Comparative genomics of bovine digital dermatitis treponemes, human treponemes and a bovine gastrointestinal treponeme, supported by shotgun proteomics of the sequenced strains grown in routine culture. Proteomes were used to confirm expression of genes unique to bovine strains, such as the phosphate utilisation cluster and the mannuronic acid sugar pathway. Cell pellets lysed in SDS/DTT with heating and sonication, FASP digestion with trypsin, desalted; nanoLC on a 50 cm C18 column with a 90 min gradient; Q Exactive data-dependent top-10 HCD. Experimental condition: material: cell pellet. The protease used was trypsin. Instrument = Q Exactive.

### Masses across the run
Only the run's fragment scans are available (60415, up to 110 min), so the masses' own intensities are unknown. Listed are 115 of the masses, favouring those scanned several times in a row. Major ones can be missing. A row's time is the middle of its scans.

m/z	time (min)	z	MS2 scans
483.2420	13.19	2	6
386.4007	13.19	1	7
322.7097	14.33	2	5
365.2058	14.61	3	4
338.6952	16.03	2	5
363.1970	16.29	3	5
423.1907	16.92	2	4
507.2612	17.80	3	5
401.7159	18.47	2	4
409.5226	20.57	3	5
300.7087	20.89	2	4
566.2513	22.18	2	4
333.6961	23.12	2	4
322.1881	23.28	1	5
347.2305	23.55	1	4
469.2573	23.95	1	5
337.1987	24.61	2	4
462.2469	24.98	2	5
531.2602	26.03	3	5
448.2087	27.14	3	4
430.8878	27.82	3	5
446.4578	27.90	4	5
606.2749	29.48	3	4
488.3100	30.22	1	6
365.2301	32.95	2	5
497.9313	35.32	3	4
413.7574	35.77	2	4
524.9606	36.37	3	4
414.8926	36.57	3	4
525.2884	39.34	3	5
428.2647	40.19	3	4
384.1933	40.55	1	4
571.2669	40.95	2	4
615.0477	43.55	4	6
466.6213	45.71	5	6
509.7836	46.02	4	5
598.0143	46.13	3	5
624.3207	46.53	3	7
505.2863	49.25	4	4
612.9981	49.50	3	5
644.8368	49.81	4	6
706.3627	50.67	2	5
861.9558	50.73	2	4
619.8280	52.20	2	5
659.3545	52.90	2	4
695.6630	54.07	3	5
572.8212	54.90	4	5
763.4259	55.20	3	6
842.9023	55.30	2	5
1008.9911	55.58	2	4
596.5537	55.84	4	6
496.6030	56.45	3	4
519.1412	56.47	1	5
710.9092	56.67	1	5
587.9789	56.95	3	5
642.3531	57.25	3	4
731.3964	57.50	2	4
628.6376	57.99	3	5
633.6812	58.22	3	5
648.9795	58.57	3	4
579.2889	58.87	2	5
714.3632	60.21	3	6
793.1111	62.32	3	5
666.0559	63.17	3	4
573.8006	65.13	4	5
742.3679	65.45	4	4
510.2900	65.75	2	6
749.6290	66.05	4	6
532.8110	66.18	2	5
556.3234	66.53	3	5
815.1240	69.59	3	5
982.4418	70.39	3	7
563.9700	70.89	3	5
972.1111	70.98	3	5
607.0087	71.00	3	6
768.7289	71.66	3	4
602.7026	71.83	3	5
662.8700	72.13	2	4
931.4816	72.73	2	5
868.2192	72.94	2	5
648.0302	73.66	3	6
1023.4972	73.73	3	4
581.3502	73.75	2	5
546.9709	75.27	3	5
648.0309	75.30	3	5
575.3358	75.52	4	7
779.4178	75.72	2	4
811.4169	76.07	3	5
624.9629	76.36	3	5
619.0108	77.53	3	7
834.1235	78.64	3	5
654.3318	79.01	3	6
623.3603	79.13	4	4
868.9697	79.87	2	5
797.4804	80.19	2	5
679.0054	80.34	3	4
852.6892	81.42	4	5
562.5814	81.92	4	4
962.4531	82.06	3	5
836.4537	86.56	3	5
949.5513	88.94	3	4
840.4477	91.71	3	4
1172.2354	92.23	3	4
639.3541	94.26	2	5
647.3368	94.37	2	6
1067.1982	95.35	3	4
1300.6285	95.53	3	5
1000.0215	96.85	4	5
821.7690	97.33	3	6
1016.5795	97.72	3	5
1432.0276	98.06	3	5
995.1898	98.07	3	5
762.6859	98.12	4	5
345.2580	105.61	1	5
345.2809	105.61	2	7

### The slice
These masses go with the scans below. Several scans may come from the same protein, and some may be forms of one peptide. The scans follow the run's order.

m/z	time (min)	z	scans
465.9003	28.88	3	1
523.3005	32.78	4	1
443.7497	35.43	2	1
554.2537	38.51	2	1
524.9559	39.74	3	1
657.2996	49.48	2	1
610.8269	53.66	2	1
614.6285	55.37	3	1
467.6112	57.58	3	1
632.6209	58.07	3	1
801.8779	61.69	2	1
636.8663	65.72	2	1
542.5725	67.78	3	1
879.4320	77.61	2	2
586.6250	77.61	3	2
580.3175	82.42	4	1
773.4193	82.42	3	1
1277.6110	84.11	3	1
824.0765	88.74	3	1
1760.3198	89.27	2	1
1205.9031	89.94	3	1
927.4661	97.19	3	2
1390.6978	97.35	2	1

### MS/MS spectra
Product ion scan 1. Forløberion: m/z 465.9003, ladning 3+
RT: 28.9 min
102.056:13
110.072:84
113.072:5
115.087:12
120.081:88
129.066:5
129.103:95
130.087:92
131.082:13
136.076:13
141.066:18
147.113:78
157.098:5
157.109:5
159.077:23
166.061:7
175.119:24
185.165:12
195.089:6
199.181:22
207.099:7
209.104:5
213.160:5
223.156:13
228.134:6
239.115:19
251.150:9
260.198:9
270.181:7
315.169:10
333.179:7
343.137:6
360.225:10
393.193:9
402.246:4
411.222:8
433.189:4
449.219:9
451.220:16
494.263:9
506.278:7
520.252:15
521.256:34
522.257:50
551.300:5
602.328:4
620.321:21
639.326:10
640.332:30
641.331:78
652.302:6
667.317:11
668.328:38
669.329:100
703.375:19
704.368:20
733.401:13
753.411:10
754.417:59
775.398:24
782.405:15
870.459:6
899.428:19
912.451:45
Ions assigned:
mz,ion
175.119,y1
393.193,y3
506.278,y4
620.321,y5
733.401,y6
870.459,y7
157.109,y1-H2O
159.077,a2
110.072,immonium H
Interpretation: ADTHTHLNLSMR (0.90)

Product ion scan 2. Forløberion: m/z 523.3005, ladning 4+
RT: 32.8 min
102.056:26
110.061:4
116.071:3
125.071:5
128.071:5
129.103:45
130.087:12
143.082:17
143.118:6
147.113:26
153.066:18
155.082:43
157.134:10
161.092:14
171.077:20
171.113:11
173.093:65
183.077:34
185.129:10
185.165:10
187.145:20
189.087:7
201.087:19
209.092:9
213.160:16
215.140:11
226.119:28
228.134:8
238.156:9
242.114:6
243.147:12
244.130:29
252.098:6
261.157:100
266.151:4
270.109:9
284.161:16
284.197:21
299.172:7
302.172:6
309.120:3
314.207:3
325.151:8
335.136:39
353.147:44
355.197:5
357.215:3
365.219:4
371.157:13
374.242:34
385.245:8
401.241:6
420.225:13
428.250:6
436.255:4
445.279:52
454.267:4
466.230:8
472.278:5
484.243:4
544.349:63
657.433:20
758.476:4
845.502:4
Ions assigned: no ion series assigned
Interpretation: unidentified
Some peaks fit a peptide that may have been co-isolated: EASTIVAINK/2 at m/z 523.30, with y1 147.113, b2 201.087, y2 261.157, y3 374.242, y4 445.279, y5 544.349, y6 657.433, y7 758.476

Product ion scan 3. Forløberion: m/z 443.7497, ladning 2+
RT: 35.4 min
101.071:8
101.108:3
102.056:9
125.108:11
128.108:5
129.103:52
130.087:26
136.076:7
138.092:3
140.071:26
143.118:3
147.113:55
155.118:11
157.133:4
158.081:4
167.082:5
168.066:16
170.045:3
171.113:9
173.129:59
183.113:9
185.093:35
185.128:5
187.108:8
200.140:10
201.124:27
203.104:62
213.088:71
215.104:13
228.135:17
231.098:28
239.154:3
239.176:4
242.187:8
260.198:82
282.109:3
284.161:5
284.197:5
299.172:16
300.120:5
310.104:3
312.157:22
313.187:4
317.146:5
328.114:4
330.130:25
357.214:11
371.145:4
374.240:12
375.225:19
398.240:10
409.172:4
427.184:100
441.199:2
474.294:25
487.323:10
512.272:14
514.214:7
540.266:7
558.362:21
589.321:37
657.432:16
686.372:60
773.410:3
Ions assigned:
mz,ion
147.113,y1
260.198,y2
375.225,y3
474.294,y4
589.321,y5
686.372,y6
773.410,y7
201.124,b2
512.272,b5
129.103,y1-H2O
130.087,y1-NH3
242.187,y2-H2O
357.214,y3-H2O
183.113,b2-H2O
173.129,a2
282.109,internal SPD-H2O
300.120,internal SPD
312.157,internal PDV
330.130,internal DVD
427.184,internal PDVD
540.266,internal PDVDL
101.108,immonium K
Interpretation: LSPDVDLK (0.99)
Another precursor seems to contribute: TEVALNIK/2 at m/z 444.26, with b2 231.098, y3 374.240, y4 487.323, y5 558.362, y6 657.432

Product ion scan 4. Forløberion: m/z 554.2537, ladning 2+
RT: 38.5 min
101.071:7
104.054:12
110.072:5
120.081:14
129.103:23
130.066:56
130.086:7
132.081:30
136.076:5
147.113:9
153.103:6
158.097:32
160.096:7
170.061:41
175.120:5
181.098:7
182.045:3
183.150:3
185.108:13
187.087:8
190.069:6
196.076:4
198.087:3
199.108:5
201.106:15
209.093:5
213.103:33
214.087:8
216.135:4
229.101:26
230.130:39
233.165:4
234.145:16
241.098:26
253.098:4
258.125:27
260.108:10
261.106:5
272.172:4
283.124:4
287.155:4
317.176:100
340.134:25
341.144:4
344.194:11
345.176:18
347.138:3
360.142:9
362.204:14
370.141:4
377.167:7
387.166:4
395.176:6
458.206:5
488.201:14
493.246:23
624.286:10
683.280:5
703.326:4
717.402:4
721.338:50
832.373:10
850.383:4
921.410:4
Ions assigned:
mz,ion
147.113,y1
234.145,y2
362.204,y3
493.246,y4
624.286,y5
721.338,y6
850.383,y7
921.410,y8
258.125,b2
387.166,b3
129.103,y1-H2O
130.086,y1-NH3
216.135,y2-H2O
344.194,y3-H2O
345.176,y3-NH3
703.326,y6-H2O
832.373,y7-H2O
230.130,a2
347.138,internal MQS
360.142,internal PMM
488.201,internal PMMQ
101.071,immonium Q
104.054,immonium M
Interpretation: WAEPMMQSK (0.99)

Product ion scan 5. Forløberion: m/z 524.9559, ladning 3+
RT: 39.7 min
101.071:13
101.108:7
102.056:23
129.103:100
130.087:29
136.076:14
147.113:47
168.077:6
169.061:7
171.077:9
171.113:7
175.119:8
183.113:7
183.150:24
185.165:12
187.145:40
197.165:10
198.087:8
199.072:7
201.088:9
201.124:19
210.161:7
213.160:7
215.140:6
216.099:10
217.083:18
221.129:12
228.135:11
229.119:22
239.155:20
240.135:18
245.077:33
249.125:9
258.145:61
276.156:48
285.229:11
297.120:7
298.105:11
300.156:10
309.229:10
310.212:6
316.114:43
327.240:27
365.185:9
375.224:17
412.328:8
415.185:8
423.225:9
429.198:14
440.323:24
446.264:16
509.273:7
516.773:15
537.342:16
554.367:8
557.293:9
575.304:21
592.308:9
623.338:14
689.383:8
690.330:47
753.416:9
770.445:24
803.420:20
Ions assigned:
mz,ion
147.113,y1
276.156,y2
375.224,y3
446.264,y4
575.304,y5
690.330,y6
803.420,y7
327.240,b3
440.323,b4
554.367,b5
770.445,b7
129.103,y1-H2O
130.087,y1-NH3
258.145,y2-H2O
557.293,y5-H2O
210.161,b2-H2O
309.229,b3-H2O
310.212,b3-NH3
537.342,b5-NH3
753.416,b7-NH3
101.108,a1
412.328,a4
171.113,internal AV
185.165,internal VI-CO
198.087,internal NT-H2O
199.072,internal TD-H2O
201.088,internal EA
201.124,internal DL-CO
213.160,internal VI
216.099,internal NT
217.083,internal TD
228.135,internal IN
229.119,internal DL
245.077,internal DE
298.105,internal DEA-H2O
300.156,internal EAV
316.114,internal DEA
415.185,internal DEAV
429.198,internal LDEA
102.056,immonium E
Interpretation: KVVINTDLDEAVEK (0.99)

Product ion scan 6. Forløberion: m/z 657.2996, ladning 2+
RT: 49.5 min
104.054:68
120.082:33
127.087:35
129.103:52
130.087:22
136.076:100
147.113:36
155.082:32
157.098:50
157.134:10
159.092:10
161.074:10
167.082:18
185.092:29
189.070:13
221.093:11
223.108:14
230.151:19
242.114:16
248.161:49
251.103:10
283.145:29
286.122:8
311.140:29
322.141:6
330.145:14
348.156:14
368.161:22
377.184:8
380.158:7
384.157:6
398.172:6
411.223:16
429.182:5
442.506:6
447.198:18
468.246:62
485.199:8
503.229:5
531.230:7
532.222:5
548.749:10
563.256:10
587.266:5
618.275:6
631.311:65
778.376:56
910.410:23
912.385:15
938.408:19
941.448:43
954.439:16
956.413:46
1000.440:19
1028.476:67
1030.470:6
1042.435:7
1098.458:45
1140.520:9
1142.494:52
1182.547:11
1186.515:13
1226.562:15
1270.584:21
Ions assigned:
mz,ion
147.113,y1
248.161,y2
411.223,y3
468.246,y4
631.311,y5
778.376,y6
941.448,y7
1028.476,y8
1182.547,y10
189.070,b2
286.122,b3
129.103,y1-H2O
130.087,y1-NH3
230.151,y2-H2O
161.074,a2
127.087,internal GP-CO
155.082,internal GP
157.098,internal PS-CO
167.082,internal PS-H2O
185.092,internal PS
221.093,internal YG
223.108,internal SY-CO
242.114,internal GPS
251.103,internal SY
283.145,internal YF-CO
311.140,internal YF
322.141,internal GYT
330.145,internal PSY-H2O
348.156,internal PSY
368.161,internal FYG
384.157,internal YGY
398.172,internal SYF
104.054,immonium M
120.082,immonium F
136.076,immonium Y
Interpretation: MGPSYFYGYTK (0.99)

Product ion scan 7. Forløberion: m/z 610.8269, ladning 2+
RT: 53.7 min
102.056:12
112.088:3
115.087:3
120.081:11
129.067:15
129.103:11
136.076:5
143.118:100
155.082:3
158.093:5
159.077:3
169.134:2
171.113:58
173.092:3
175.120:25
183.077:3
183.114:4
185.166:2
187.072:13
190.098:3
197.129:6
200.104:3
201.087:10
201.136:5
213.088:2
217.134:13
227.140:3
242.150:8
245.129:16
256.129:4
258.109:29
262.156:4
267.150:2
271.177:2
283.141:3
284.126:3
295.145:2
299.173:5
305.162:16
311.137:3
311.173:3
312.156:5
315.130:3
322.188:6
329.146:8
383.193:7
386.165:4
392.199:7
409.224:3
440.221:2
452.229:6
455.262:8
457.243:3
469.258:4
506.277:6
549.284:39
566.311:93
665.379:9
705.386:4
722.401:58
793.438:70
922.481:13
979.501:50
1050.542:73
Ions assigned:
mz,ion
175.120,y1
322.188,y2
469.258,y3
566.311,y4
665.379,y5
722.401,y6
793.438,y7
922.481,y8
979.501,y9
1050.542,y10
171.113,b2
242.150,b3
299.173,b4
158.093,y1-NH3
305.162,y2-NH3
452.229,y3-NH3
549.284,y4-NH3
143.118,a2
271.177,a4
129.067,internal AG
159.077,internal GE-CO
169.134,internal VP-CO
173.092,internal EA-CO
183.077,internal EA-H2O
187.072,internal GE
197.129,internal VP
201.087,internal EA
217.134,internal PF-CO
245.129,internal PF
258.109,internal AGE
267.150,internal FF-CO
295.145,internal FF
315.130,internal GEAG
329.146,internal AGEA
392.199,internal PFF
102.056,immonium E
112.088,immonium R-NH3
120.081,immonium F
Interpretation: AVAGEAGVPFFR (0.99)

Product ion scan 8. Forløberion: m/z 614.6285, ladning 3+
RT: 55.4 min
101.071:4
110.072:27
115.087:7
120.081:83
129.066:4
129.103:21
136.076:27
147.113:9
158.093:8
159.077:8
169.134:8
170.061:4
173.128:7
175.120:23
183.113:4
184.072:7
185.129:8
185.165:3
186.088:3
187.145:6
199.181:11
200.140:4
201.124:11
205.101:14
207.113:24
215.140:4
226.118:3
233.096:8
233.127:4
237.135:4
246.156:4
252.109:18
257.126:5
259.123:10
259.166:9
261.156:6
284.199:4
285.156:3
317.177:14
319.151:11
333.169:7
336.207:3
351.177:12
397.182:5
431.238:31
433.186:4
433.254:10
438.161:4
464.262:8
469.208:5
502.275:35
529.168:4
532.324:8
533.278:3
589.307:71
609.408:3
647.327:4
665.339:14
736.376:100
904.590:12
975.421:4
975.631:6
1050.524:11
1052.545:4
Ions assigned:
mz,ion
175.120,y1
246.156,y2
431.238,y4
502.275,y5
589.307,y6
736.376,y7
233.096,b2
158.093,y1-NH3
205.101,a2
129.066,internal AG
159.077,internal SA
173.128,internal SI-CO
183.113,internal SI-H2O
186.088,internal GQ
201.124,internal SI
257.126,internal AGQ
285.156,internal NGL
101.071,immonium Q
120.081,immonium F
Interpretation: MTSGMNGLGGSIFSAGQAR (0.90)

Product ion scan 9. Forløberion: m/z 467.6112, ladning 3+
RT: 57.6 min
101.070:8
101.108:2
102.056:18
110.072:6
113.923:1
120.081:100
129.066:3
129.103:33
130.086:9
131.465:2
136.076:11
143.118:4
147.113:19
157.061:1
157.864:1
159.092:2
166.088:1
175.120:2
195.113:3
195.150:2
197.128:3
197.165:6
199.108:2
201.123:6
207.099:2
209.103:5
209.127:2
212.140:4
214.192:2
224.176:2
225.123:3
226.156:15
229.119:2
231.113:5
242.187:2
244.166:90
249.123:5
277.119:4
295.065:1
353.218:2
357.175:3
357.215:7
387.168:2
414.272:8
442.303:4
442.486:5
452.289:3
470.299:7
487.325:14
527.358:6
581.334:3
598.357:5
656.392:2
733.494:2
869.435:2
Ions assigned:
mz,ion
147.113,y1
244.166,y2
414.272,y4
527.358,y5
242.187,b2
357.215,b3
470.299,b4
598.357,b5
129.103,y1-H2O
130.086,y1-NH3
226.156,y2-H2O
224.176,b2-H2O
452.289,b4-H2O
581.334,b5-NH3
101.108,a1
214.192,a2
442.303,a4
201.123,internal ID-CO
229.119,internal ID
249.123,internal FE-CO
277.119,internal FE
357.175,internal DLQ
101.070,immonium Q
102.056,immonium E
120.081,immonium F
Interpretation: KIDLQFELGIPK (0.99)

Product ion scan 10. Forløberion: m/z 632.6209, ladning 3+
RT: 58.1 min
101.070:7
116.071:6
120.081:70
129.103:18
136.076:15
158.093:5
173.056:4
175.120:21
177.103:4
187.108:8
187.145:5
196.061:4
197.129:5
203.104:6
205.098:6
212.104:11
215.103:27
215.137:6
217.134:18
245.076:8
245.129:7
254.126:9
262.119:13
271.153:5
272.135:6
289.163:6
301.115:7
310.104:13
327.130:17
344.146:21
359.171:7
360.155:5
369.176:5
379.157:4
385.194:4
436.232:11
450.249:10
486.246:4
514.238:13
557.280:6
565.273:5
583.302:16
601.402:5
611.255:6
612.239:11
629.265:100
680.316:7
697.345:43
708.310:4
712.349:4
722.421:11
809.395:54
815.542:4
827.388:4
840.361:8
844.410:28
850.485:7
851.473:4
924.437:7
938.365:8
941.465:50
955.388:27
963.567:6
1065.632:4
Ions assigned:
mz,ion
175.120,y1
289.163,y2
436.232,y3
583.302,y4
697.345,y5
844.410,y6
941.465,y7
271.153,b2
385.194,b3
514.238,b4
629.265,b5
840.361,b7
955.388,b8
158.093,y1-NH3
272.135,y2-NH3
680.316,y5-NH3
827.388,y6-NH3
924.437,y7-NH3
254.126,b2-NH3
611.255,b5-H2O
612.239,b5-NH3
708.310,b6-H2O
938.365,b8-NH3
486.246,a4
212.104,internal PN
217.134,internal PF-CO
245.076,internal ED
245.129,internal PF
262.119,internal FN
327.130,internal DPN
359.171,internal PFN
360.155,internal DPF
120.081,immonium F
Interpretation: NRNEDPNDPFNFFNR (0.99)
Another precursor seems to contribute: VDEIPFDFQR/2 at m/z 633.31, with b2 215.103, b3 344.146, y3 450.249, y4 565.273, y6 809.395

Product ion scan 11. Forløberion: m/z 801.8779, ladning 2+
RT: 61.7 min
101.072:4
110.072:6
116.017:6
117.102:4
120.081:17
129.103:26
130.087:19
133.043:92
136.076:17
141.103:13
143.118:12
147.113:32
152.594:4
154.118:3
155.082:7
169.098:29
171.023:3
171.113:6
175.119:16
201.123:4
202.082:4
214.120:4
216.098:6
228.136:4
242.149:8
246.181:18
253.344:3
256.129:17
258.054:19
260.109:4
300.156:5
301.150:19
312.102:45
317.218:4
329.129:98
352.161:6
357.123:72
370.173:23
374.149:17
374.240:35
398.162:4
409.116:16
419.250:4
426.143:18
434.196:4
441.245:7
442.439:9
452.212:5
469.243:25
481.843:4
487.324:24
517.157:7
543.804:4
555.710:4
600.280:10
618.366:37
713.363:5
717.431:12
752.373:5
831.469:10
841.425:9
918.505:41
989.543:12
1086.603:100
Ions assigned:
mz,ion
147.113,y1
246.181,y2
317.218,y3
374.240,y4
487.324,y5
618.366,y6
717.431,y7
831.469,y8
918.505,y9
989.543,y10
1086.603,y11
543.804,y11++
258.054,b2
357.123,b3
517.157,b4
129.103,y1-H2O
130.087,y1-NH3
133.043,a1
329.129,a3
141.103,internal PA-CO
143.118,internal LG-CO
169.098,internal PA
171.113,internal LG
202.082,internal SN
214.120,internal NV
228.136,internal GAV
242.149,internal LGA
256.129,internal PAS
301.150,internal SNV
370.173,internal PASN
469.243,internal PASNV
600.280,internal PASNVM
Interpretation: C[Carbamidomethyl]N[Ammonia-loss]VC[Carbamidomethyl]PASNVMLGAVK (0.75)

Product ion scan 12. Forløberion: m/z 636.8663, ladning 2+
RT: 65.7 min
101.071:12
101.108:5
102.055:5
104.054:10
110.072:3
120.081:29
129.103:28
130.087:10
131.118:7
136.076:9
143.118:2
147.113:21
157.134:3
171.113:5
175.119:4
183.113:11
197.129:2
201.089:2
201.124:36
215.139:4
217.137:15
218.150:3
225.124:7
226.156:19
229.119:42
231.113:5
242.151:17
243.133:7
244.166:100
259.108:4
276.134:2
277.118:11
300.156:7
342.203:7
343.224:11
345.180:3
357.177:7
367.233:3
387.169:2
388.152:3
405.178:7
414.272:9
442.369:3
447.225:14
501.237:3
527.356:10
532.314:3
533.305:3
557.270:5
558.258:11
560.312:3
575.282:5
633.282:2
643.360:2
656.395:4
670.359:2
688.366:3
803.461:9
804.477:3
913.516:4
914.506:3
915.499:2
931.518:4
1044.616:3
Against scan 9, the neutral mass is about 128.09 Da lighter. The peaks in common include that scan's y1, y2, y4 and y5. Shifted by that mass: that scan's b3 to 229.119 (b2 here), b4 to 342.203 (b3 here).
Ions assigned:
mz,ion
147.113,y1
244.166,y2
414.272,y4
527.356,y5
656.395,y6
803.461,y7
931.518,y8
1044.616,y9
229.119,b2
342.203,b3
129.103,y1-H2O
130.087,y1-NH3
226.156,y2-H2O
913.516,y8-H2O
914.506,y8-NH3
201.124,a2
143.118,internal LG-CO
171.113,internal LG
215.139,internal EL-CO
225.124,internal EL-H2O
242.151,internal LQ
243.133,internal EL
259.108,internal FE-H2O
276.134,internal QF
277.118,internal FE
300.156,internal ELG
357.177,internal DLQ
387.169,internal QFE-H2O
405.178,internal QFE
447.225,internal FELG
101.071,immonium Q
101.108,immonium K
102.055,immonium E
120.081,immonium F
Interpretation: IDLQFELGIPK (0.99)

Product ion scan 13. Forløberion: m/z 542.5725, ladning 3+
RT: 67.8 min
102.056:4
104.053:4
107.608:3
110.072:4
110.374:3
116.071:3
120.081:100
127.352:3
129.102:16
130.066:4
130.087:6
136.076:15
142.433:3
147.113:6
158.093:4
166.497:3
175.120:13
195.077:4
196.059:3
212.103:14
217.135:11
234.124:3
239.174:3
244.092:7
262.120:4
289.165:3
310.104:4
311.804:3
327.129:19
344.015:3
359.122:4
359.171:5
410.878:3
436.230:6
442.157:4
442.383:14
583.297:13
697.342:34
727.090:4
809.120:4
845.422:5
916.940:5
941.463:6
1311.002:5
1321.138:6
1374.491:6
Against scan 10, this peptide measures about 270.15 Da lighter. Recurring here: scan 10's y1, y2, y3, y4, y5 and y7. Shifted by that mass: that scan's b4 to 244.092 (b2 here), b5 to 359.122 (b3 here).
Ions assigned:
mz,ion
175.120,y1
289.165,y2
436.230,y3
583.297,y4
697.342,y5
941.463,y7
244.092,b2
359.122,b3
158.093,y1-NH3
212.103,internal PN
234.124,internal FN-CO
262.120,internal FN
327.129,internal DPN
359.171,internal PFN
442.157,internal DPND
102.056,immonium E
120.081,immonium F
Interpretation: NEDPNDPFNFFNR (0.99)

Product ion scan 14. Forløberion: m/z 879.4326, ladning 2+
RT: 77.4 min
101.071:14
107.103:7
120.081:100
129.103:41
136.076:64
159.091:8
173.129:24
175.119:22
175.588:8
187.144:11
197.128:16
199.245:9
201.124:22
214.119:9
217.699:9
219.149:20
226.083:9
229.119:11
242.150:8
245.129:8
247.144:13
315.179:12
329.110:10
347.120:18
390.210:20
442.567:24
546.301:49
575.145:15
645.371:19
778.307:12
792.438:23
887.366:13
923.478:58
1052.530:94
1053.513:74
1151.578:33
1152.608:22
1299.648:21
Ions assigned:
mz,ion
175.119,y1
390.210,y4
546.301,y6
645.371,y7
792.438,y8
923.478,y9
1052.530,y10
201.124,b2
315.179,y3-H2O
173.129,a2
214.119,internal GVG
219.149,internal FV-CO
229.119,internal VE
247.144,internal FV
347.120,internal SGSD
120.081,immonium F
Interpretation: ISGSDFVEMFVGVGASR (0.99)

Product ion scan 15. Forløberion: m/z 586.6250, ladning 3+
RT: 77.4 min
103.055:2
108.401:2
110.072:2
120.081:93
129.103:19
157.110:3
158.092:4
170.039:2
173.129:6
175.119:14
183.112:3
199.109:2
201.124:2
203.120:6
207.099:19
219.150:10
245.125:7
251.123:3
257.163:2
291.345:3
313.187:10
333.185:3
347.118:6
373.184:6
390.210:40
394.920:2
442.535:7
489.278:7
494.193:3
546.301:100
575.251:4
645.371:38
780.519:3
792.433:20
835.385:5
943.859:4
Same neutral mass as scan 14, at another charge and at about the same time. Shared peaks include that scan's b2, y1, y4, y6, y7 and y8.
Ions assigned:
mz,ion
175.119,y1
333.185,y3
390.210,y4
489.278,y5
546.301,y6
645.371,y7
792.433,y8
201.124,b2
835.385,b8
157.110,y1-H2O
158.092,y1-NH3
245.125,y2-NH3
373.184,y4-NH3
183.112,b2-H2O
173.129,a2
313.187,internal VGVG
347.118,internal SGSD
120.081,immonium F
Interpretation: ISGSDFVEMFVGVGASR (0.99)

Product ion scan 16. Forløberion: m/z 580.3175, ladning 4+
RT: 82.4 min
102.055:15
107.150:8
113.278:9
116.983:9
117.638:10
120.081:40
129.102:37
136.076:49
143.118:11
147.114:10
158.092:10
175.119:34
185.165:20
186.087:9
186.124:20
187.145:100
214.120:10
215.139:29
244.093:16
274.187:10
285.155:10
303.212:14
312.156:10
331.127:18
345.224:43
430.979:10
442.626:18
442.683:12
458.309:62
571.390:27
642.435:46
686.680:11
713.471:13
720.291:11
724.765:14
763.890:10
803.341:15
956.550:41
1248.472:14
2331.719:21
Ions assigned:
mz,ion
175.119,y1
274.187,y2
345.224,y3
458.309,y4
571.390,y5
642.435,y6
713.471,y7
956.550,y9
215.139,b2
158.092,y1-NH3
187.145,a2
186.087,internal AN
186.124,internal NV-CO
214.120,internal NV
244.093,internal NE
285.155,internal ANV
331.127,internal SGAD
102.055,immonium E
136.076,immonium Y
Interpretation: ITSGYSGADLANVINEAALLAVR (0.90)

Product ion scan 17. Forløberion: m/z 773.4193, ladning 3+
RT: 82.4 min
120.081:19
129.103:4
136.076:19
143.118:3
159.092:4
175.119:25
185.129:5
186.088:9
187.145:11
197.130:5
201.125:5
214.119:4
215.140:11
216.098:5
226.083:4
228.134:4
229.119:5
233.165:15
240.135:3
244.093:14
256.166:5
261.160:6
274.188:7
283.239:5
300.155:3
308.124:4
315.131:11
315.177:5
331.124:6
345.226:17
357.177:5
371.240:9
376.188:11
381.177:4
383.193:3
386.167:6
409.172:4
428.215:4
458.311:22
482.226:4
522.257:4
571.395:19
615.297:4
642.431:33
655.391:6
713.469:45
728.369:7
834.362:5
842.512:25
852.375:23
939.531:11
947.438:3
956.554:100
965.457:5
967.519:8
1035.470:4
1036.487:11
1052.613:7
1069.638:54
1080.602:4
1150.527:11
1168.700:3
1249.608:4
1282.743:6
The same neutral mass as scan 16, at another charge and at about the same time. Shared peaks include scan 16's y1, y2, y3, y4, y5, y6, y7 and y9.
Ions assigned:
mz,ion
175.119,y1
274.188,y2
345.226,y3
458.311,y4
571.395,y5
642.431,y6
713.469,y7
842.512,y8
956.554,y9
1069.638,y10
1168.700,y11
1282.743,y12
215.140,b2
522.257,b5
852.375,b9
965.457,b10
1036.487,b11
1249.608,b13
939.531,y9-NH3
1052.613,y10-NH3
197.130,b2-H2O
834.362,b9-H2O
187.145,a2
185.129,internal LA
186.088,internal AN
201.125,internal DL-CO
214.119,internal NV
216.098,internal SGA
226.083,internal NE-H2O
228.134,internal IN
229.119,internal DL
244.093,internal NE
256.166,internal AAL
300.155,internal ADL
308.124,internal SGY
315.131,internal NEA
331.124,internal SGAD
357.177,internal INE
386.167,internal NEAA
409.172,internal TSGY
428.215,internal INEA
136.076,immonium Y
Interpretation: ITSGYSGADLANVINEAALLAVR (0.99)

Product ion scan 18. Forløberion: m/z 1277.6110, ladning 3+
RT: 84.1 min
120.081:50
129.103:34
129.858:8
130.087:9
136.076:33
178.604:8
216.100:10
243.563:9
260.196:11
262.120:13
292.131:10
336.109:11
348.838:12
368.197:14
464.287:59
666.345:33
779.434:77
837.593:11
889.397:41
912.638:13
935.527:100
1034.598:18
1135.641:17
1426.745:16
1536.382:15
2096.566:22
Ions assigned:
mz,ion
260.196,y2
464.287,y4
666.345,y6
779.434,y7
935.527,y9
1034.598,y10
1135.641,y11
1426.745,y13
889.397,b8
129.103,y1-H2O
130.087,y1-NH3
216.100,internal NT
262.120,internal FN
292.131,internal YQ
120.081,immonium F
136.076,immonium Y
Interpretation: SKENTNTNPSFYSLFNSTDDAAYQTVGVLSDGFLK (0.90)

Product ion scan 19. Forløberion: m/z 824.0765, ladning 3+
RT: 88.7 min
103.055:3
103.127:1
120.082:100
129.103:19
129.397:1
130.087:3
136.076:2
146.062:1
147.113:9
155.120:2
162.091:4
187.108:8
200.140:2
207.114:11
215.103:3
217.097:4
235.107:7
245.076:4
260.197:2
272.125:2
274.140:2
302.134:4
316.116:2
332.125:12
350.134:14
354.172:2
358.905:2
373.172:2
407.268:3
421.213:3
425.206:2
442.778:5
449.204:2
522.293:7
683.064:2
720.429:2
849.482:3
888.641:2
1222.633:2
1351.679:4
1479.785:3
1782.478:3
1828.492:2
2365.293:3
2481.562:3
Ions assigned:
mz,ion
147.113,y1
260.197,y2
407.268,y3
522.293,y4
720.429,y6
849.482,y7
1222.633,y10
1351.679,y11
1479.785,y12
235.107,b2
350.134,b3
449.204,b4
129.103,y1-H2O
130.087,y1-NH3
217.097,b2-H2O
332.125,b3-H2O
207.114,a2
187.108,internal DV-CO
200.140,internal AK
215.103,internal DV
245.076,internal DE
272.125,internal GVD
302.134,internal SDV
316.116,internal DEA
373.172,internal SDVA
120.082,immonium F
Interpretation: FSDVAGVDEAKEELMEVVDFLK (0.99)

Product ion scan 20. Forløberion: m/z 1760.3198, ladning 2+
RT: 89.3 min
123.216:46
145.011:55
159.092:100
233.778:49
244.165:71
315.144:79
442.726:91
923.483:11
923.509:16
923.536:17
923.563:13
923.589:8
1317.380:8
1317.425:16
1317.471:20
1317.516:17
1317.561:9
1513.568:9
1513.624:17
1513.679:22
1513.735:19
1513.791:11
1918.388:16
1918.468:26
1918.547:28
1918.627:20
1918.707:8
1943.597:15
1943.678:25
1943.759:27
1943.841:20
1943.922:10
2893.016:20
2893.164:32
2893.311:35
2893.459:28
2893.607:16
Ions assigned: no ion series assigned
Interpretation: unknown

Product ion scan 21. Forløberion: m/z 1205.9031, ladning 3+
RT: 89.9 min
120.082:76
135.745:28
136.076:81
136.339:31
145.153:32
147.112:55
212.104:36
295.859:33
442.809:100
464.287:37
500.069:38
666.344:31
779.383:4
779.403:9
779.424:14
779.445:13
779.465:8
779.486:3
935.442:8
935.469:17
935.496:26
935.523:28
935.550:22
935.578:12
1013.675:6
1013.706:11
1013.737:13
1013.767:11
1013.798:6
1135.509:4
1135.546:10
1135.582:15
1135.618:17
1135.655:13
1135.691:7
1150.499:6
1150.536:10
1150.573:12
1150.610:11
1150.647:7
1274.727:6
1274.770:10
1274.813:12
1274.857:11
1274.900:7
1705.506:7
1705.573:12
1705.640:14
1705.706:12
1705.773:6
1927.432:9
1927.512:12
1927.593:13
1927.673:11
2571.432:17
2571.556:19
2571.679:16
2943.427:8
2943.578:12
Against scan 18, this peptide measures about 215.12 Da lighter. Recurring here: scan 18's y4, y6, y7, y9 and y11.
Ions assigned:
mz,ion
147.112,y1
464.287,y4
666.344,y6
779.424,y7
935.523,y9
1135.618,y11
1150.499,b10-H2O
120.082,immonium F
136.076,immonium Y
Interpretation: ENTNTNPSFYSLFNSTDDAAYQTVGVLSDGFLK (0.60)

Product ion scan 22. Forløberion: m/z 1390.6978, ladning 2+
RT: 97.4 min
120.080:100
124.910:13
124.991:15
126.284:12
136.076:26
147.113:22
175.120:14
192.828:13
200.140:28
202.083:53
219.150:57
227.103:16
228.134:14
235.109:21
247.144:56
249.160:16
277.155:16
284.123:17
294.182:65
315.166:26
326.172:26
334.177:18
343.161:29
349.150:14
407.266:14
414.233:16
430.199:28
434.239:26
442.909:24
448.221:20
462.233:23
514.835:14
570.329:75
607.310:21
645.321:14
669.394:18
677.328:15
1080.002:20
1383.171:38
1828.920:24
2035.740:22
Ions assigned:
mz,ion
147.113,y1
294.182,y2
407.266,y3
570.329,y4
669.394,y5
1828.920,y16
247.144,b2
334.177,b3
448.221,b4
277.155,y2-NH3
219.150,a2
200.140,internal NI-CO
202.083,internal SN
227.103,internal PE
228.134,internal NI
235.109,internal FS
284.123,internal GPE
315.166,internal SNI
326.172,internal PEV
343.161,internal NID
349.150,internal FSN
462.233,internal FSNI
120.080,immonium F
136.076,immonium Y
Interpretation: VFSNIDLYGPEVSEGIEDFVYLFK (0.90)

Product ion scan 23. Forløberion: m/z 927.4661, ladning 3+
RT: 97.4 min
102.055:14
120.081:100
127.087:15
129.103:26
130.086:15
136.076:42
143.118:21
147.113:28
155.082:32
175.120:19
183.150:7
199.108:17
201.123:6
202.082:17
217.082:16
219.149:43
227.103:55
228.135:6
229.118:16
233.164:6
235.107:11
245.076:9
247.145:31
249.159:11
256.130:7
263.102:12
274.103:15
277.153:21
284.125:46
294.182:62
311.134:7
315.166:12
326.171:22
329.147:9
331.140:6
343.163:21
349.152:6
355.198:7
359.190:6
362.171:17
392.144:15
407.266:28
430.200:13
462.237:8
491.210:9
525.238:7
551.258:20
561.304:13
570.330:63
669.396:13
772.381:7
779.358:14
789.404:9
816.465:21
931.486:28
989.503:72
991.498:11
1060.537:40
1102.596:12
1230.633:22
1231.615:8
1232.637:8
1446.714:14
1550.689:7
The same neutral mass as scan 22, in a different charge state and at about the same time. Shared peaks include scan 22's b2, y1, y2, y3, y4 and y5.
Ions assigned:
mz,ion
147.113,y1
294.182,y2
407.266,y3
570.330,y4
669.396,y5
816.465,y6
931.486,y7
1060.537,y8
1230.633,y10
1446.714,y12
247.145,b2
561.304,b5
789.404,b7
129.103,y1-H2O
130.086,y1-NH3
277.153,y2-NH3
772.381,b7-NH3
991.498,b9-H2O
219.149,a2
127.087,internal GP-CO
155.082,internal GP
199.108,internal PE-CO
201.123,internal ID-CO
202.082,internal SN
217.082,internal SE
227.103,internal PE
228.135,internal NI
229.118,internal ID
235.107,internal FS
245.076,internal ED
263.102,internal DF
274.103,internal SEG
284.125,internal GPE
315.166,internal SNI
326.171,internal PEV
331.140,internal FSN-H2O
343.163,internal NID
349.152,internal FSN
362.171,internal DFV
392.144,internal EDF
462.237,internal FSNI
525.238,internal DFVY
102.055,immonium E
120.081,immonium F
136.076,immonium Y
Interpretation: VFSNIDLYGPEVSEGIEDFVYLFK (0.99)

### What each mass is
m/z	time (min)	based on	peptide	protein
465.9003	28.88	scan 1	ADTHTHLNLSMR	Adenosine deaminase (A0A0B7GX90)
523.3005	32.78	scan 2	unlabelled	-
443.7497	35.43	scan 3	LSPDVDLK	ftsH
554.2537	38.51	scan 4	WAEPMMQSK	Adenosine deaminase (A0A0B7GX90)
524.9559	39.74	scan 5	KVVINTDLDEAVEK	ftsH
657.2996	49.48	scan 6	MGPSYFYGYTK	ftsH
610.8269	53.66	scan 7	AVAGEAGVPFFR	ftsH
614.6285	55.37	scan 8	MTSGMNGLGGSIFSAGQAR	ftsH
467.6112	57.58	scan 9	KIDLQFELGIPK	Adenosine deaminase (A0A0B7GX90)
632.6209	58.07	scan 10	NRNEDPNDPFNFFNR	ftsH
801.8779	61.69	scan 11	C[Carbamidomethyl]N[Ammonia-loss]VC[Carbamidomethyl]PASNVMLGAVK (uncertain)	Adenosine deaminase (A0A0B7GX90), if the peptide is right
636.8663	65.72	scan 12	IDLQFELGIPK	Adenosine deaminase (A0A0B7GX90)
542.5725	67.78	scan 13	NEDPNDPFNFFNR	ftsH
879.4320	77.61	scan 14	ISGSDFVEMFVGVGASR	ftsH
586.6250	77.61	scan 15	ISGSDFVEMFVGVGASR	ftsH
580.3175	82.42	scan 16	ITSGYSGADLANVINEAALLAVR	ftsH
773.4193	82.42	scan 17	ITSGYSGADLANVINEAALLAVR	ftsH
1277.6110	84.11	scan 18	SKENTNTNPSFYSLFNSTDDAAYQTVGVLSDGFLK	ftsH
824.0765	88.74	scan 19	FSDVAGVDEAKEELMEVVDFLK	ftsH
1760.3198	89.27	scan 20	unlabelled	-
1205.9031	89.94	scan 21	ENTNTNPSFYSLFNSTDDAAYQTVGVLSDGFLK (uncertain)	ftsH, if the peptide is right
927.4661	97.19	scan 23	VFSNIDLYGPEVSEGIEDFVYLFK	Adenosine deaminase (A0A0B7GX90)
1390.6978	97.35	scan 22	VFSNIDLYGPEVSEGIEDFVYLFK	Adenosine deaminase (A0A0B7GX90)

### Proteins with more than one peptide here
- Scans 1, 4, 9, 12, 22 and 23: 5 peptides of Adenosine deaminase (FUT82_15755, A0A0B7GX90, Treponema phagedenis). These scans cover residues 13-24, 119-130 and 140-172 of its 299 residues. Scan 11 may belong here too.
- Scans 3, 5, 6, 7, 8, 10, 13, 14, 15, 16, 17, 18 and 19: 11 peptides of ATP-dependent zinc metalloprotease FtsH (ftsH, A0A0B7GPU4, Treponema phagedenis). These scans cover residues 8-22, 85-130, 173-191, 204-225, 257-285, 392-399, 404-426 and 430-443 of its 678 residues. Scan 21 may belong here too.